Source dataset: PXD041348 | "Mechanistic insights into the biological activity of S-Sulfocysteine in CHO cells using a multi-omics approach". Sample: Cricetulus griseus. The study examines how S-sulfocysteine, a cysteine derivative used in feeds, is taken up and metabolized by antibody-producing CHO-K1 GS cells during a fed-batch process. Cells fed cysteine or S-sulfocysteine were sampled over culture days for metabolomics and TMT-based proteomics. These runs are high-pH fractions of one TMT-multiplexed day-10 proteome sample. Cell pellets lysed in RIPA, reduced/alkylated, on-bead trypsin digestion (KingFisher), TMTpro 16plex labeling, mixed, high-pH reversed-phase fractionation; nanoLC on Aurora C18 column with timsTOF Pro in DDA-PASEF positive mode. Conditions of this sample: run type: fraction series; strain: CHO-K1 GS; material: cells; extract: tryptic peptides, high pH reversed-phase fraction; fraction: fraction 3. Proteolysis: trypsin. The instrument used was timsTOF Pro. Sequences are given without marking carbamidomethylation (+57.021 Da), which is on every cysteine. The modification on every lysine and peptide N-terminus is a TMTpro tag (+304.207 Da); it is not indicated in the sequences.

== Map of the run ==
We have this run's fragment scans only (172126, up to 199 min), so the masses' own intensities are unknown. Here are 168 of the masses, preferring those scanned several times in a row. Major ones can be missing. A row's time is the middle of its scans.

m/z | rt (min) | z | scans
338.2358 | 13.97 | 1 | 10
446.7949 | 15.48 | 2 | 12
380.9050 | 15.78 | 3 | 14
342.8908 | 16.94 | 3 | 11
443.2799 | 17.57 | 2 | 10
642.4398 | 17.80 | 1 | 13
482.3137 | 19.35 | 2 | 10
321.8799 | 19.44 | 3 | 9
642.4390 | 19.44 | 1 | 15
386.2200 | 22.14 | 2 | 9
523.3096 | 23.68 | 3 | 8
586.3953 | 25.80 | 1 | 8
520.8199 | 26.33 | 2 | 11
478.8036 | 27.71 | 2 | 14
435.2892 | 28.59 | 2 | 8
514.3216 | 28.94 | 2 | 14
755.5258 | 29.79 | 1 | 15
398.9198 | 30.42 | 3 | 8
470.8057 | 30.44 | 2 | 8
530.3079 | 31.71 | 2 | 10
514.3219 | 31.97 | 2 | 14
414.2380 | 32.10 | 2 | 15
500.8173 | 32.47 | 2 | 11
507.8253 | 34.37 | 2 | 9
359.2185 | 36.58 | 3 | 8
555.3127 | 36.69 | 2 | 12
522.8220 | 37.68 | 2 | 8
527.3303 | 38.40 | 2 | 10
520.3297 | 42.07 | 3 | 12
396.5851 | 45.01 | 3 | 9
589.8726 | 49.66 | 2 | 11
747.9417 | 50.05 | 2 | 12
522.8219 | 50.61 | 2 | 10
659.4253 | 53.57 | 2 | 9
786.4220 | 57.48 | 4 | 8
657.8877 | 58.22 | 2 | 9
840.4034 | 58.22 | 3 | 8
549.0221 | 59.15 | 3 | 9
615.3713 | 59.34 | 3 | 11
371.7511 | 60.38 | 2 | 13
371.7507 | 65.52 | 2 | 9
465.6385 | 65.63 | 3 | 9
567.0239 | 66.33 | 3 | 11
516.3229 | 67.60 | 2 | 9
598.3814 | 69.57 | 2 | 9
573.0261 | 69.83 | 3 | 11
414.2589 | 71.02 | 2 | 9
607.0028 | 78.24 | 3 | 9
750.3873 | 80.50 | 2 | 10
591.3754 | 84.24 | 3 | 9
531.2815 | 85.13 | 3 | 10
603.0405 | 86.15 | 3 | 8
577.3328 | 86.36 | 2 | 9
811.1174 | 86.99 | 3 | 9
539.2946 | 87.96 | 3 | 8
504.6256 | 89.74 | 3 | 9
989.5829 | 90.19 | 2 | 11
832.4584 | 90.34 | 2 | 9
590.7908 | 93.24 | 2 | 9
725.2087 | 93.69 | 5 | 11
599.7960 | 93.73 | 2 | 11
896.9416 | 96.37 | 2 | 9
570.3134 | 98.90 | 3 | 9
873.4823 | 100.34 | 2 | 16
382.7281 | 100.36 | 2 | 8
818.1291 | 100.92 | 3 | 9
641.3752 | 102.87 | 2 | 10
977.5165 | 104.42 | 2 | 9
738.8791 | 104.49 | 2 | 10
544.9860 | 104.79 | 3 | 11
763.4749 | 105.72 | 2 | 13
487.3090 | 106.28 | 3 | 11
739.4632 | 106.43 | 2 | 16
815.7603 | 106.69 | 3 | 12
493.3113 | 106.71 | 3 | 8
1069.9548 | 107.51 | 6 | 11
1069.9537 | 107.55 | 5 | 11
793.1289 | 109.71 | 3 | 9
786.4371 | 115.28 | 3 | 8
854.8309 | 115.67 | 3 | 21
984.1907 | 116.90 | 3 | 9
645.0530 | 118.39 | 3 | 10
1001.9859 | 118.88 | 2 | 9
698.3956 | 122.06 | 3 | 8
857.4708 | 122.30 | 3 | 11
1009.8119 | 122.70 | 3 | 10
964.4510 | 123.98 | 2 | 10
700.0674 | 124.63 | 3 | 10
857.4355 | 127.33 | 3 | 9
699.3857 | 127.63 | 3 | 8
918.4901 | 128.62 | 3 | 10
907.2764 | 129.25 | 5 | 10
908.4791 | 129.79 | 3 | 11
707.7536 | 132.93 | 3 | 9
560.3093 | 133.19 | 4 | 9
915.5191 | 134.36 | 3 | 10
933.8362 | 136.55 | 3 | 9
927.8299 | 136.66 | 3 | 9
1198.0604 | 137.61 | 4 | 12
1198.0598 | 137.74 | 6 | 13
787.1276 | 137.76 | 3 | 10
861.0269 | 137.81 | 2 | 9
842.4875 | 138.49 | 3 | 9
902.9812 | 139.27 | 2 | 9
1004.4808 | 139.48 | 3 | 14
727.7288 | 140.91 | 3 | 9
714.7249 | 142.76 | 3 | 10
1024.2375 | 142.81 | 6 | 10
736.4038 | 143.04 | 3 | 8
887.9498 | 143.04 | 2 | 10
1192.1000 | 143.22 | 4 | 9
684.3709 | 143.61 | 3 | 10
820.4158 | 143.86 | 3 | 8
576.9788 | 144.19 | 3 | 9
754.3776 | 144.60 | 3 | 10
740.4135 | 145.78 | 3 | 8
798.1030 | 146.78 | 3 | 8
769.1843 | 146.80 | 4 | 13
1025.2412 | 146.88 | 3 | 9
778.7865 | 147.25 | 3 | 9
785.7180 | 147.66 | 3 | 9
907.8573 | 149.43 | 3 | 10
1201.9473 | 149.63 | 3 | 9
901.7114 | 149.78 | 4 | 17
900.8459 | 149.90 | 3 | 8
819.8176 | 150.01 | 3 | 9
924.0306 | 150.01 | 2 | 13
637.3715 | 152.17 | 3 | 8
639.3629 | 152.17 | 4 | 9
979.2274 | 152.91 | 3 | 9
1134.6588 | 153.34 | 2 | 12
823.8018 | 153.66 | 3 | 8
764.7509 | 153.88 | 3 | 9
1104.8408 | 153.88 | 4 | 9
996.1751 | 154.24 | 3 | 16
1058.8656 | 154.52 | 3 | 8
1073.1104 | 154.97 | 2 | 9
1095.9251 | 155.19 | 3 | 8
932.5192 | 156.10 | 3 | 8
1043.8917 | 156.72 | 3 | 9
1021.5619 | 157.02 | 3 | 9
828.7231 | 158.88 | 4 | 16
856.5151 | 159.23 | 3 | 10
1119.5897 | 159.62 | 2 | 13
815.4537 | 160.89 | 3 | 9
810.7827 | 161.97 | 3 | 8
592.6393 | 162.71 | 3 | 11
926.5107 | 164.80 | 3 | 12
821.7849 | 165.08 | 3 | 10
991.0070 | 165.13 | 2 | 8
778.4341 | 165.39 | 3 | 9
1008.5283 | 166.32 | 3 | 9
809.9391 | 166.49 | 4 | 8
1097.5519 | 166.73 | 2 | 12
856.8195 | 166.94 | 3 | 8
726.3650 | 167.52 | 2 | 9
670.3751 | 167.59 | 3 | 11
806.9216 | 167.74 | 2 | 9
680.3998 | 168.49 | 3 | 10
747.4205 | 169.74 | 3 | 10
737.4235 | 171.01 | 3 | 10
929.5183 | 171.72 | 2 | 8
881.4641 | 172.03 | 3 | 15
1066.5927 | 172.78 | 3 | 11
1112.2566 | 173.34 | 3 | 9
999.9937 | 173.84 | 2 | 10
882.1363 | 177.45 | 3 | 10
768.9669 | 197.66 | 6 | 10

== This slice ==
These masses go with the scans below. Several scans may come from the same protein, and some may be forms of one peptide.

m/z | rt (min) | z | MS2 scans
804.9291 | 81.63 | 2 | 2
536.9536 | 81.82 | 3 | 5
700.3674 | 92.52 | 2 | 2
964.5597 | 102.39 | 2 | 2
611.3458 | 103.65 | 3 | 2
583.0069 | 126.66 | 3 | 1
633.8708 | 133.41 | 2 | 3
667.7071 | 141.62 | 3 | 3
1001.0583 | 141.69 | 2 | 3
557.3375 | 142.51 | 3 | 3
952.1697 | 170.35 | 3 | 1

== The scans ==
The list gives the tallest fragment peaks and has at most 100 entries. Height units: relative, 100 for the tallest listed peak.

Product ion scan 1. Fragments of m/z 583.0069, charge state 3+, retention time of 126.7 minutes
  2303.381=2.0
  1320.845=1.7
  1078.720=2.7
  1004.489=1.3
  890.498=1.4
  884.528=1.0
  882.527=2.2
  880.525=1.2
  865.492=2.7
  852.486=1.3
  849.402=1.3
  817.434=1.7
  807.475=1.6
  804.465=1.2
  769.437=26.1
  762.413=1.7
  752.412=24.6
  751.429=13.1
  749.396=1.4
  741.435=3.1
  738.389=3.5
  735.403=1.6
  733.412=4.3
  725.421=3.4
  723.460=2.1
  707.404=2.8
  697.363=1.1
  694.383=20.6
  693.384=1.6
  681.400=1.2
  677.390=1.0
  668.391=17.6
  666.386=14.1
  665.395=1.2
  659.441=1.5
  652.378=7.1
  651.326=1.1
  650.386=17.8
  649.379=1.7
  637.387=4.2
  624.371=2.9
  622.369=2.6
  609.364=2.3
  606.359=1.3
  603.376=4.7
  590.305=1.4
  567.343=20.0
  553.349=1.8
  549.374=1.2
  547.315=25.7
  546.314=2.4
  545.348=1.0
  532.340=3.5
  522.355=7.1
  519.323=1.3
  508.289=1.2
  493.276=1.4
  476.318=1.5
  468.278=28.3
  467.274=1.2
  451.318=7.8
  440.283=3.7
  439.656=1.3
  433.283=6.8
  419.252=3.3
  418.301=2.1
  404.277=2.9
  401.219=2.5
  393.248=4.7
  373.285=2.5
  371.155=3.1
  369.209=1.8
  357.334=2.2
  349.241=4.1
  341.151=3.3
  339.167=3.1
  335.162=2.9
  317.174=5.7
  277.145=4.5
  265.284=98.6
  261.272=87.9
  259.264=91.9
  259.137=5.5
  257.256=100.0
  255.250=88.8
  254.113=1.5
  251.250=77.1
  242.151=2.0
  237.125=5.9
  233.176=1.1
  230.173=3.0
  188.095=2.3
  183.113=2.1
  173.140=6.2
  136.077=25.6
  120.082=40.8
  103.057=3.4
Best match: YVTTILDDAK (prob. 99%)
Marked peaks: y1 (451.318) | y2 (522.355) | y3 (637.387) | y4 (752.412) | y5 (865.492) | b1 (468.278) | b2 (567.343) | b3 (668.391) | b4 (769.437) | b5 (882.527) | b3-H2O (650.386) | b4-H2O (751.429) | a1 (440.283) | imm Y (136.077)

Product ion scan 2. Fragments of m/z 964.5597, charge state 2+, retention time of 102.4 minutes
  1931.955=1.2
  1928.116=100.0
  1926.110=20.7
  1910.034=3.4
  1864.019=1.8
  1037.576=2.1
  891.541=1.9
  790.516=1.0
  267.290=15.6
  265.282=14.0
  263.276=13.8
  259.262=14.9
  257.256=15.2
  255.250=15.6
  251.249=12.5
Best match: GLTTLTPVSESSK (prob. 60%); or anything else (prob. 40%)
Marked peaks: y7 (1037.576) | b6 (891.541) | precursor (1928.116)

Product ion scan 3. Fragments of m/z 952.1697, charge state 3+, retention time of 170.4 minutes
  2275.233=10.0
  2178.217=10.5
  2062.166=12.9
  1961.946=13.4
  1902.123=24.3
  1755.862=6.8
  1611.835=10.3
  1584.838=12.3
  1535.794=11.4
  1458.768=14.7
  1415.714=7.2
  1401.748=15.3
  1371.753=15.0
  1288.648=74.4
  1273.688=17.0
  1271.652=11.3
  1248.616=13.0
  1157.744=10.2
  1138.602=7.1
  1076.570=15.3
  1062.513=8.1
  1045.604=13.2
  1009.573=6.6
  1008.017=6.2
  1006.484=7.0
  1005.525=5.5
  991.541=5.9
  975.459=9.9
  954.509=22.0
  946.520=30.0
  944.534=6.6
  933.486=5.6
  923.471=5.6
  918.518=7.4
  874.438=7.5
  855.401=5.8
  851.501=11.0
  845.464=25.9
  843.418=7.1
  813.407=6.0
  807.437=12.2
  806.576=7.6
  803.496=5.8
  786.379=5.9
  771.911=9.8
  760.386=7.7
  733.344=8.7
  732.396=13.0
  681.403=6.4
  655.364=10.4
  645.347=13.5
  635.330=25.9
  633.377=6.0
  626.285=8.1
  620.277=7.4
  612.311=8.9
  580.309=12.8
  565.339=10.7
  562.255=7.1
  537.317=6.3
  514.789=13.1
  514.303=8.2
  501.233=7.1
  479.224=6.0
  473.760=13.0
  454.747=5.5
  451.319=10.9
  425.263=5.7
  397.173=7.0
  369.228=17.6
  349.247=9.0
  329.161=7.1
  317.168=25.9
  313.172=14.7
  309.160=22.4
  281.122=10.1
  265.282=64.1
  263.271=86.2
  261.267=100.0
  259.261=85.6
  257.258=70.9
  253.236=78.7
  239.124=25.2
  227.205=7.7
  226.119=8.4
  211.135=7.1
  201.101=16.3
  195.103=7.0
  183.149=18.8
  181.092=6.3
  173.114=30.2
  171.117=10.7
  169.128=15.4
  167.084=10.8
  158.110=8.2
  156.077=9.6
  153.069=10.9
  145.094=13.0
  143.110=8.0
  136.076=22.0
Best match: SGDAPLTVNELGTAYVSATTGAVATAL (prob. 85%); or anything else (prob. 15%)
Marked peaks: b4 (635.330) | b5 (732.396) | b6 (845.464) | b7 (946.520) | b8 (1045.604) | b10 (1288.648) | b11 (1401.748) | b12 (1458.768) | b10-NH3 (1271.652) | a7 (918.518) | imm Y (136.076)

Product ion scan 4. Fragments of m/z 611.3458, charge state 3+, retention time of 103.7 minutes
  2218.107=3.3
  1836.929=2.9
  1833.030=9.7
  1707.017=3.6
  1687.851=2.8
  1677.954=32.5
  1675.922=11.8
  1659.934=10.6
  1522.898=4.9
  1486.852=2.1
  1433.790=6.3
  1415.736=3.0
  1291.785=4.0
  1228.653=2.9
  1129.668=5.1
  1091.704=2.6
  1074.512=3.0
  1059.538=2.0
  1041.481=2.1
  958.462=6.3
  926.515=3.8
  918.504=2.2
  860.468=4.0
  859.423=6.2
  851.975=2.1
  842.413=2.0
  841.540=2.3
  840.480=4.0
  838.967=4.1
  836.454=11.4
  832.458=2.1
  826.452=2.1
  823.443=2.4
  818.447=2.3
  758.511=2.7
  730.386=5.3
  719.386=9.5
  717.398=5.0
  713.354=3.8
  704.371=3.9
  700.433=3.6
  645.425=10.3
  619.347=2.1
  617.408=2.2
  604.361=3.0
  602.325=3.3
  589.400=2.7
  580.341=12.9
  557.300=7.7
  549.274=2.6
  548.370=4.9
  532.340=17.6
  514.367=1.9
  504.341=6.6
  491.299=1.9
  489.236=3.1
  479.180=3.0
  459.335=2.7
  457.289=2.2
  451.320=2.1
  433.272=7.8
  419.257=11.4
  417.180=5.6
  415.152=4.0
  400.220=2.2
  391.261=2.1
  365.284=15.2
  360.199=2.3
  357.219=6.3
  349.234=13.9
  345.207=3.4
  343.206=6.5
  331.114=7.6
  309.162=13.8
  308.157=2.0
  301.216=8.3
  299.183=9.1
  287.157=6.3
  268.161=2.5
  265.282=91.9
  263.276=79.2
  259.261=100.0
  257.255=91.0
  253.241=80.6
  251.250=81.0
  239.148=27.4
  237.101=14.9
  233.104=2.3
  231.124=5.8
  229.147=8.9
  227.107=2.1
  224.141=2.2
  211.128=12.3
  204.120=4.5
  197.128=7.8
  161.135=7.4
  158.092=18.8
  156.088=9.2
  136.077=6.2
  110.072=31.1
Best match: NILLTNEQLENAR (prob. 90%)
Marked peaks: y3 (360.199) | y4 (489.236) | y5 (602.325) | y6 (730.386) | y7 (859.423) | y9 (1074.512) | b1 (419.257) | b2 (532.340) | b3 (645.425) | b4 (758.511) | y1-NH3 (158.092) | y6-NH3 (713.354) | b5-H2O (841.540) | a1 (391.261) | a2 (504.341)

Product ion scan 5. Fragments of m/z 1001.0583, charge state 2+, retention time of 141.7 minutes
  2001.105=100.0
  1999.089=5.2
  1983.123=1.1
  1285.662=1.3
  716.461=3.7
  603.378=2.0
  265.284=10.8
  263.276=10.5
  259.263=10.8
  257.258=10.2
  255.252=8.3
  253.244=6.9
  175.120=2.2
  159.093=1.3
Best match: QGIIPAGLTENELWR (prob. 60%); or anything else (prob. 40%)
Marked peaks: y1 (175.120) | y11 (1285.662) | b3 (603.378) | b4 (716.461) | precursor (2001.105) | imm W (159.093)

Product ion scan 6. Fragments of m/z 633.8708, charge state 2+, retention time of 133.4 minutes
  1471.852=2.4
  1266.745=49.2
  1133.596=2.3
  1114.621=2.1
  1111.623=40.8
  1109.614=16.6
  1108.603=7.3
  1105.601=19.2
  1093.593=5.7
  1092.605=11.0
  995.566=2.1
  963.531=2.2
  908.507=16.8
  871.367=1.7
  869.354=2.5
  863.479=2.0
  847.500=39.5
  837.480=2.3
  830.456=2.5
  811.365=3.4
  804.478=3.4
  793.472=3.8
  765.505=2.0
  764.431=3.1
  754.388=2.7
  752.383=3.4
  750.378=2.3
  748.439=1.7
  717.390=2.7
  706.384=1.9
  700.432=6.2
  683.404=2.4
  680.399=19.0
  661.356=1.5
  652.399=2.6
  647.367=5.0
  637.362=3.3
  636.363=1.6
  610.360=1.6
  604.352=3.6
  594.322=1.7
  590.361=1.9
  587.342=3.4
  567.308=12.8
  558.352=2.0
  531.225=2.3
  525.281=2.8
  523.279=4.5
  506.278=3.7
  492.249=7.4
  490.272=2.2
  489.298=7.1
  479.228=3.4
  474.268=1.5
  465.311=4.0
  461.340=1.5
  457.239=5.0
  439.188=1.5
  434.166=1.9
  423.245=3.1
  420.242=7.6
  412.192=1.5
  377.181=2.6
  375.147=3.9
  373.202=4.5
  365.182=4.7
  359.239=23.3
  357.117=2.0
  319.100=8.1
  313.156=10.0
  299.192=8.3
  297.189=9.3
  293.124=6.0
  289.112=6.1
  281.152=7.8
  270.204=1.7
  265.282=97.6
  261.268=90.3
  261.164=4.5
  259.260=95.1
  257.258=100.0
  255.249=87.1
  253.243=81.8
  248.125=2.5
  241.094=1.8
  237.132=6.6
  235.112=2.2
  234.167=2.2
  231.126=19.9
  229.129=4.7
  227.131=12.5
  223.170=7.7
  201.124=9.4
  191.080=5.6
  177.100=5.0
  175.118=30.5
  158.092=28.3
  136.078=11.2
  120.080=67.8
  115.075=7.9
Best match: DFLLDIAR (prob. 99%)
Marked peaks: y1 (175.118) | y3 (359.239) | y4 (474.268) | y5 (587.342) | y6 (700.432) | y7 (847.500) | b1 (420.242) | b2 (567.308) | b3 (680.399) | b4 (793.472) | b5 (908.507) | b7 (1092.605) | y1-NH3 (158.092) | y2-NH3 (229.129) | y4-NH3 (457.239) | y6-NH3 (683.404) | a3 (652.399) | imm F (120.080)

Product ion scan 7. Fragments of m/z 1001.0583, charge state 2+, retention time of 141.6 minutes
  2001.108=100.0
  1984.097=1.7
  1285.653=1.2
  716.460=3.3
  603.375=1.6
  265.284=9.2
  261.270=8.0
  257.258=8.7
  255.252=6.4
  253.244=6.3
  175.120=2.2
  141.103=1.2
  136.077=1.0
Best match: QGIIPAGLTENELWR (prob. 60%); or anything else (prob. 40%)
Marked peaks: y1 (175.120) | y11 (1285.653) | b3 (603.375) | b4 (716.460) | precursor (2001.108)

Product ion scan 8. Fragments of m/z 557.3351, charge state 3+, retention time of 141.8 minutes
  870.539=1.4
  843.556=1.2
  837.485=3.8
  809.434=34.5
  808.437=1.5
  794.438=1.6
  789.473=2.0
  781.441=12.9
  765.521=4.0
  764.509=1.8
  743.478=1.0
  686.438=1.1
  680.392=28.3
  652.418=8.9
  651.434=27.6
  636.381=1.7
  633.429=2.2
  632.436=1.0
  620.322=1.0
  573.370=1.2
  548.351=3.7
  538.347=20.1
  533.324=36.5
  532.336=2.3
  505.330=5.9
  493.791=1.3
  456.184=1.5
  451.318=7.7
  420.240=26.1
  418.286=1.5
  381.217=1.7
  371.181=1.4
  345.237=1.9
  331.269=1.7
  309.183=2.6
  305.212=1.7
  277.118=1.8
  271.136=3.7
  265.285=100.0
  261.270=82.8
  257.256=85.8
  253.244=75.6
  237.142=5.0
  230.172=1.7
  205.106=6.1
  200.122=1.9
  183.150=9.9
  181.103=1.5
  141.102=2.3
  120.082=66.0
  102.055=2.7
Best match: DLFEPILSK (prob. 99%)
Marked peaks: y1 (451.318) | y2 (538.347) | y3 (651.434) | b1 (420.240) | b2 (533.324) | b3 (680.392) | b4 (809.434) | y3-H2O (633.429) | y5-H2O (843.556) | a2 (505.330) | a4 (781.441) | imm E (102.055) | imm F (120.082) | whole tag (305.212)

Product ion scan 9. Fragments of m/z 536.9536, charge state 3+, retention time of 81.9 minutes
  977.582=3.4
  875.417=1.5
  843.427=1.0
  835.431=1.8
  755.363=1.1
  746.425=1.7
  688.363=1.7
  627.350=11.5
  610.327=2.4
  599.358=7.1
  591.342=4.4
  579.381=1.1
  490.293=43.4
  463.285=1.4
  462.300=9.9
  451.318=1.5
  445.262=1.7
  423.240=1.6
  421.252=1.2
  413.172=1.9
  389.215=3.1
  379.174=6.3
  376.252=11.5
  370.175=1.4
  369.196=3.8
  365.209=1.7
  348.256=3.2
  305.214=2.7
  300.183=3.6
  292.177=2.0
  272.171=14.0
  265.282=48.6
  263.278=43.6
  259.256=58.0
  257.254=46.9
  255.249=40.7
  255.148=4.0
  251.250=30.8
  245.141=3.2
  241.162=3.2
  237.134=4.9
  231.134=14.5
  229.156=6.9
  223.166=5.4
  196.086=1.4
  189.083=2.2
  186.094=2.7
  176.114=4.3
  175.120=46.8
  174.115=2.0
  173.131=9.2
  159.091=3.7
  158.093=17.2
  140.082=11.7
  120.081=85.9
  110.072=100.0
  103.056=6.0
Best match: ANHFFTVTDPR (prob. 99%)
Marked peaks: y1 (175.120) | y2 (272.171) | y6 (688.363) | y7 (835.431) | b1 (376.252) | b2 (490.293) | b3 (627.350) | y1-NH3 (158.093) | y2-NH3 (255.148) | y3-NH3 (370.175) | b3-NH3 (610.327) | a1 (348.256) | a2 (462.300) | a3 (599.358) | imm H (110.072) | imm F (120.081) | whole tag (305.214)

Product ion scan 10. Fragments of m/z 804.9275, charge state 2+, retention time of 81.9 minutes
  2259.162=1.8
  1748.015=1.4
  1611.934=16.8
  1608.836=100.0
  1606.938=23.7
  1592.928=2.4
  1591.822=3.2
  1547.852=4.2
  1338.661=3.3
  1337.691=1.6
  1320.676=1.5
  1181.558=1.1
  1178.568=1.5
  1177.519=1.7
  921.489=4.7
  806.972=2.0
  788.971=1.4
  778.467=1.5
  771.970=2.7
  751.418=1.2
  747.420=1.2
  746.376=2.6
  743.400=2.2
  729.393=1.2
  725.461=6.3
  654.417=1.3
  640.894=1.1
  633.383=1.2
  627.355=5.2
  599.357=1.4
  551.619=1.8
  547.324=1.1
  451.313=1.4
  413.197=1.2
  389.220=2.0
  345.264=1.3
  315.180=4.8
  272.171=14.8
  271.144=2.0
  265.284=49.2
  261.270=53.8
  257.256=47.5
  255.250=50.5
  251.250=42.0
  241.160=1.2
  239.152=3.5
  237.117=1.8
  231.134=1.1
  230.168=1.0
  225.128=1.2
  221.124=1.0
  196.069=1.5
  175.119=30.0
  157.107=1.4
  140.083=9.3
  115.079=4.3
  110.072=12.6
The same neutral mass as scan 9, at another charge and at about the same time. Shared peaks include scan 9's b3, y1 and y2.
Best match: ANHFFTVTDPR (prob. 90%)
Marked peaks: y1 (175.119) | y2 (272.171) | b3 (627.355) | b5 (921.489) | b9 (1337.691) | y1-H2O (157.107) | a3 (599.357) | precursor (1608.836) | imm H (110.072)

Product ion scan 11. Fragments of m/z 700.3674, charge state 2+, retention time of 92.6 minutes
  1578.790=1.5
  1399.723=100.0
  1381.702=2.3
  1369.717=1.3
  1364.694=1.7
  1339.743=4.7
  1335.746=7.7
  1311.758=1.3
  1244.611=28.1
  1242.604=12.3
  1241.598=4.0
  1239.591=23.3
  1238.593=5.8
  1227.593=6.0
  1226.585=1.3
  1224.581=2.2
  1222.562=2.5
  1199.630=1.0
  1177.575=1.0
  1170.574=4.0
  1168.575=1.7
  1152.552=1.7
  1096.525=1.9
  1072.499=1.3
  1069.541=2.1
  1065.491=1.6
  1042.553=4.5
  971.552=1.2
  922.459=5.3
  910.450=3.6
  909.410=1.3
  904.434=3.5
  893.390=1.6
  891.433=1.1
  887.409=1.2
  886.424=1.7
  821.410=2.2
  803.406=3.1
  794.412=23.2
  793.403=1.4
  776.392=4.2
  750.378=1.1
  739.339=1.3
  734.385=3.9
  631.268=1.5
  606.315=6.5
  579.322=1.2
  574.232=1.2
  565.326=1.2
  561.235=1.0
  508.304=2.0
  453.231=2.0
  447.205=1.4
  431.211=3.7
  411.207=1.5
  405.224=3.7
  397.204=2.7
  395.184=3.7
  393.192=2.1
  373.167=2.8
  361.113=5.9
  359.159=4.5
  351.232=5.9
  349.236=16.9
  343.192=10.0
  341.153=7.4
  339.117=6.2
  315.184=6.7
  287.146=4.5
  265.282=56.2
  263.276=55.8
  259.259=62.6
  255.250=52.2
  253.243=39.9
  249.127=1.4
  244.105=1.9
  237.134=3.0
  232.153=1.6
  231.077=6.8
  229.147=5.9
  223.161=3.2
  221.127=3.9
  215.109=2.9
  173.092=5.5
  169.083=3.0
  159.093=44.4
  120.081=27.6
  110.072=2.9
Best match: WDQSTFVGR (prob. 99%)
Marked peaks: y5 (579.322) | y7 (794.412) | b2 (606.315) | b3 (734.385) | b4 (821.410) | b5 (922.459) | b6 (1069.541) | b7 (1168.575) | y7-H2O (776.392) | y8-H2O (891.433) | b4-H2O (803.406) | b5-H2O (904.434) | precursor (1399.723) | imm F (120.081) | imm W (159.093)

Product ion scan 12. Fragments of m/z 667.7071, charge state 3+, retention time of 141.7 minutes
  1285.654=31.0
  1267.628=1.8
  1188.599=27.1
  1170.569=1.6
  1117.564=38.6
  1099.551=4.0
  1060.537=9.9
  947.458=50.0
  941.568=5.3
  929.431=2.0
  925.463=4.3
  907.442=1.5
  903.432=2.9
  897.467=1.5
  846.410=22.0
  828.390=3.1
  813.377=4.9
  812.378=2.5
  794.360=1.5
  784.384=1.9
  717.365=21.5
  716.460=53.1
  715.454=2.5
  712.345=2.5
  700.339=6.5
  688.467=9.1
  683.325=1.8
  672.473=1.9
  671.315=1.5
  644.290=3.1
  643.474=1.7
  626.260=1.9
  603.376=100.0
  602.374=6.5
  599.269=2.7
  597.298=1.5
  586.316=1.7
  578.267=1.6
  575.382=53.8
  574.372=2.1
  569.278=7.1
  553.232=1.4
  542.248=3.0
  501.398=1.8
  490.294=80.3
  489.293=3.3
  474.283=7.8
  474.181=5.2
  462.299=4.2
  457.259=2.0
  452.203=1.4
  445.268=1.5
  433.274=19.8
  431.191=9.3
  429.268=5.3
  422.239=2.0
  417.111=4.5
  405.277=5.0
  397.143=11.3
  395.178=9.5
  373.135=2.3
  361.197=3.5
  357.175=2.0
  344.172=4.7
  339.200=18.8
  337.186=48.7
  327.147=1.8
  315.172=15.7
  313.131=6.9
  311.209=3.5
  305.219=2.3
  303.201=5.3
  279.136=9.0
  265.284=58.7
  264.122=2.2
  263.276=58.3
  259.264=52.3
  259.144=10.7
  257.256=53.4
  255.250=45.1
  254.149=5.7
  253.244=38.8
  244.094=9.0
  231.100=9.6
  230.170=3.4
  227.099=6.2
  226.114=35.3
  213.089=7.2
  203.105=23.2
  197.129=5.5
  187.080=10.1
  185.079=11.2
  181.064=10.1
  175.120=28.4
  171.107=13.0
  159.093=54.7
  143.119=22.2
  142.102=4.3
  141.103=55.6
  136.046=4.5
Best match: QGIIPAGLTENELWR (prob. 99%)
Marked peaks: y1 (175.120) | y2 (361.197) | y3 (474.283) | y5 (717.365) | y6 (846.410) | y7 (947.458) | y8 (1060.537) | y9 (1117.564) | y10 (1188.599) | y11 (1285.654) | b1 (433.274) | b2 (490.294) | b3 (603.376) | b4 (716.460) | b7 (941.568) | y2-NH3 (344.172) | y3-NH3 (457.259) | y5-NH3 (700.339) | y6-H2O (828.390) | y7-H2O (929.431) | y9-H2O (1099.551) | y11-H2O (1267.628) | a1 (405.277) | a2 (462.299) | a3 (575.382) | a4 (688.467) | int(EN) (244.094) | int(IPAG) (339.200) | int(NEL) (357.175) | int(ENE) (373.135) | int(TENE) (474.181) | imm W (159.093)

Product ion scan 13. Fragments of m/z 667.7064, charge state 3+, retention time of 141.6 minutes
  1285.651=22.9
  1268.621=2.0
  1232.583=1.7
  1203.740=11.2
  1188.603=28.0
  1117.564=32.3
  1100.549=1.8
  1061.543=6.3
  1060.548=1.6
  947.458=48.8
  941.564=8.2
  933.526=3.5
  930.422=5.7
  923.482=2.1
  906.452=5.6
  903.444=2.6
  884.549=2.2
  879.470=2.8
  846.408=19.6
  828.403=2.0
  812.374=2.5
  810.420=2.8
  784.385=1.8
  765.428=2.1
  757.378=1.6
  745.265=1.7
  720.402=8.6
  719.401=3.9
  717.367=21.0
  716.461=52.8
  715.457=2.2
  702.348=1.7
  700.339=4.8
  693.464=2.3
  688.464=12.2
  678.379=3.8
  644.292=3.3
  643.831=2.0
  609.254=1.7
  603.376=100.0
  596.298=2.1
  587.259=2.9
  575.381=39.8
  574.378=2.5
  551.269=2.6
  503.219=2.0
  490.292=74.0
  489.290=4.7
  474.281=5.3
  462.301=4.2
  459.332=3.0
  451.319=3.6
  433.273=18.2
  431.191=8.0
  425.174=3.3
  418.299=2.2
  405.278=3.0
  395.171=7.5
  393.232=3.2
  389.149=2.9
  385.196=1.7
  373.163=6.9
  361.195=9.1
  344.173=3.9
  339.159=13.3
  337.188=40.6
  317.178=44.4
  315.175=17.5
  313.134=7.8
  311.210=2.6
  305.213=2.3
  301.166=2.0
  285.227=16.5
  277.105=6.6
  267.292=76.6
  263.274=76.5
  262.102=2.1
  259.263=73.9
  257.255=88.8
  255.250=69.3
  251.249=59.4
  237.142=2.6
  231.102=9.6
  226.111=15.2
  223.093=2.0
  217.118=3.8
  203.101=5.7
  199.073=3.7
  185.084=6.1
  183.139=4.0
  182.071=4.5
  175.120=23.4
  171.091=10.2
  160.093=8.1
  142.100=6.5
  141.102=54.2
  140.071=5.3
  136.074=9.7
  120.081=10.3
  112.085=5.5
The same precursor as scan 12 and at about the same time. Shared peaks include that scan's y3, y5, y6, y7, y8, y9, y10 and y11.
Best match: QGIIPAGLTENELWR (prob. 99%)
Marked peaks: y1 (175.120) | y2 (361.195) | y3 (474.281) | y5 (717.367) | y6 (846.408) | y7 (947.458) | y8 (1060.548) | y9 (1117.564) | y10 (1188.603) | y11 (1285.651) | b1 (433.273) | b2 (490.292) | b3 (603.376) | b4 (716.461) | b6 (884.549) | b7 (941.564) | y2-NH3 (344.173) | y5-NH3 (700.339) | y6-H2O (828.403) | y7-NH3 (930.422) | y9-NH3 (1100.549) | y11-NH3 (1268.621) | a1 (405.278) | a2 (462.301) | a3 (575.381) | a4 (688.464) | imm R-NH3 (112.085) | whole tag (305.213)

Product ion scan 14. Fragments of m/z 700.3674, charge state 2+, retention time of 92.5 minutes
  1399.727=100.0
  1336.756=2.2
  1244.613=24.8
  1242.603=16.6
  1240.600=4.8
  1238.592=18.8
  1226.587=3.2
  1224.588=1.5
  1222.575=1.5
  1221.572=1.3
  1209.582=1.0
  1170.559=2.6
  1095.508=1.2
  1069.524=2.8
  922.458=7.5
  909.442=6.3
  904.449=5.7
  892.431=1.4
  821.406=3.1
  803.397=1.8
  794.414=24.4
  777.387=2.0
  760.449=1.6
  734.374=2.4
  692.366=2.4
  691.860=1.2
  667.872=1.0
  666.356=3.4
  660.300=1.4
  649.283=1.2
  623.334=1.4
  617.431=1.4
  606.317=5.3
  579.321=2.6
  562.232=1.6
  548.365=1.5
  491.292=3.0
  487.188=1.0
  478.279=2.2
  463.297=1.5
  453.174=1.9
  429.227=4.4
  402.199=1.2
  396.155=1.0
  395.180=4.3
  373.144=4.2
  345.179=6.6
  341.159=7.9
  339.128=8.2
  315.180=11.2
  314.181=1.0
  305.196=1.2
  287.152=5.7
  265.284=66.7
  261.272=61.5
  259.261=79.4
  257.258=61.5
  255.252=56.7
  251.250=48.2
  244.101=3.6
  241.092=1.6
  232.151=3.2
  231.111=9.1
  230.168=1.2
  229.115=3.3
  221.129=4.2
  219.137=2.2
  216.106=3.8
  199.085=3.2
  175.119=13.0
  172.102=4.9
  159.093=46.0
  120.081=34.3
The same precursor as scan 11 and at about the same time. Recurring here: scan 11's b2, b3, b4, b5, b6, y5 and y7.
Best match: WDQSTFVGR (prob. 99%)
Marked peaks: y1 (175.119) | y4 (478.279) | y5 (579.321) | y6 (666.356) | y7 (794.414) | y8 (909.442) | b1 (491.292) | b2 (606.317) | b3 (734.374) | b4 (821.406) | b5 (922.458) | b6 (1069.524) | y3-NH3 (314.181) | y7-NH3 (777.387) | b4-H2O (803.397) | b5-H2O (904.449) | a1 (463.297) | precursor-NH3^2+ (691.860) | precursor (1399.727) | imm F (120.081) | imm W (159.093)

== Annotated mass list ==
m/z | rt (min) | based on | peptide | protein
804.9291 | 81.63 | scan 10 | ANHFFTVTDPR | Sideroflexin-1 (A0A061ICT4)
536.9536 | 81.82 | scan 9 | ANHFFTVTDPR | Sideroflexin-1 (A0A061ICT4)
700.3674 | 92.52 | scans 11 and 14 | WDQSTFVGR | Sideroflexin-1 (A0A061ICT4)
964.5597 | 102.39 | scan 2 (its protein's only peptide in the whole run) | GLTTLTPVSESSK (uncertain) | Transporter (A0A061HUS4), if the peptide is right (rests on one peptide)
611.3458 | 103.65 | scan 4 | NILLTNEQLENAR | Sideroflexin-1 (A0A061ICT4)
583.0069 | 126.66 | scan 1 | YVTTILDDAK | Transcription initiation factor TFIID subunit 9B-like protein (A0A061I0L3)
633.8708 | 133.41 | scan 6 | DFLLDIAR | Transcription initiation factor TFIID subunit 9B-like protein (A0A061I0L3)
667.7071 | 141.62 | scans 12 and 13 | QGIIPAGLTENELWR | Sideroflexin-1 (A0A061ICT4)
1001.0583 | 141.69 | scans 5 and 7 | QGIIPAGLTENELWR (uncertain) | Sideroflexin-1 (A0A061ICT4), if the peptide is right
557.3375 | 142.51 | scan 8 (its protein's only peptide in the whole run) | DLFEPILSK | Ip6k1 (rests on one peptide)
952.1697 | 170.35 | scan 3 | SGDAPLTVNELGTAYVSATTGAVATAL | Sideroflexin-1 (A0A061ICT4)

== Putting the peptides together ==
- Scans 1 and 6: 2 peptides of Transcription initiation factor TFIID subunit 9B-like protein (H671_xg20274, A0A061I0L3). These scans cover residues 125-134 and 169-176 of its 340 residues.
- Scans 3, 4, 9, 10, 11, 12, 13 and 14: 5 peptides of Sideroflexin-1 (H671_3g8534, A0A061ICT4). These scans cover residues 253-285, 293-307 and 374-400 of its 559 residues. Scans 5 and 7 may belong here too.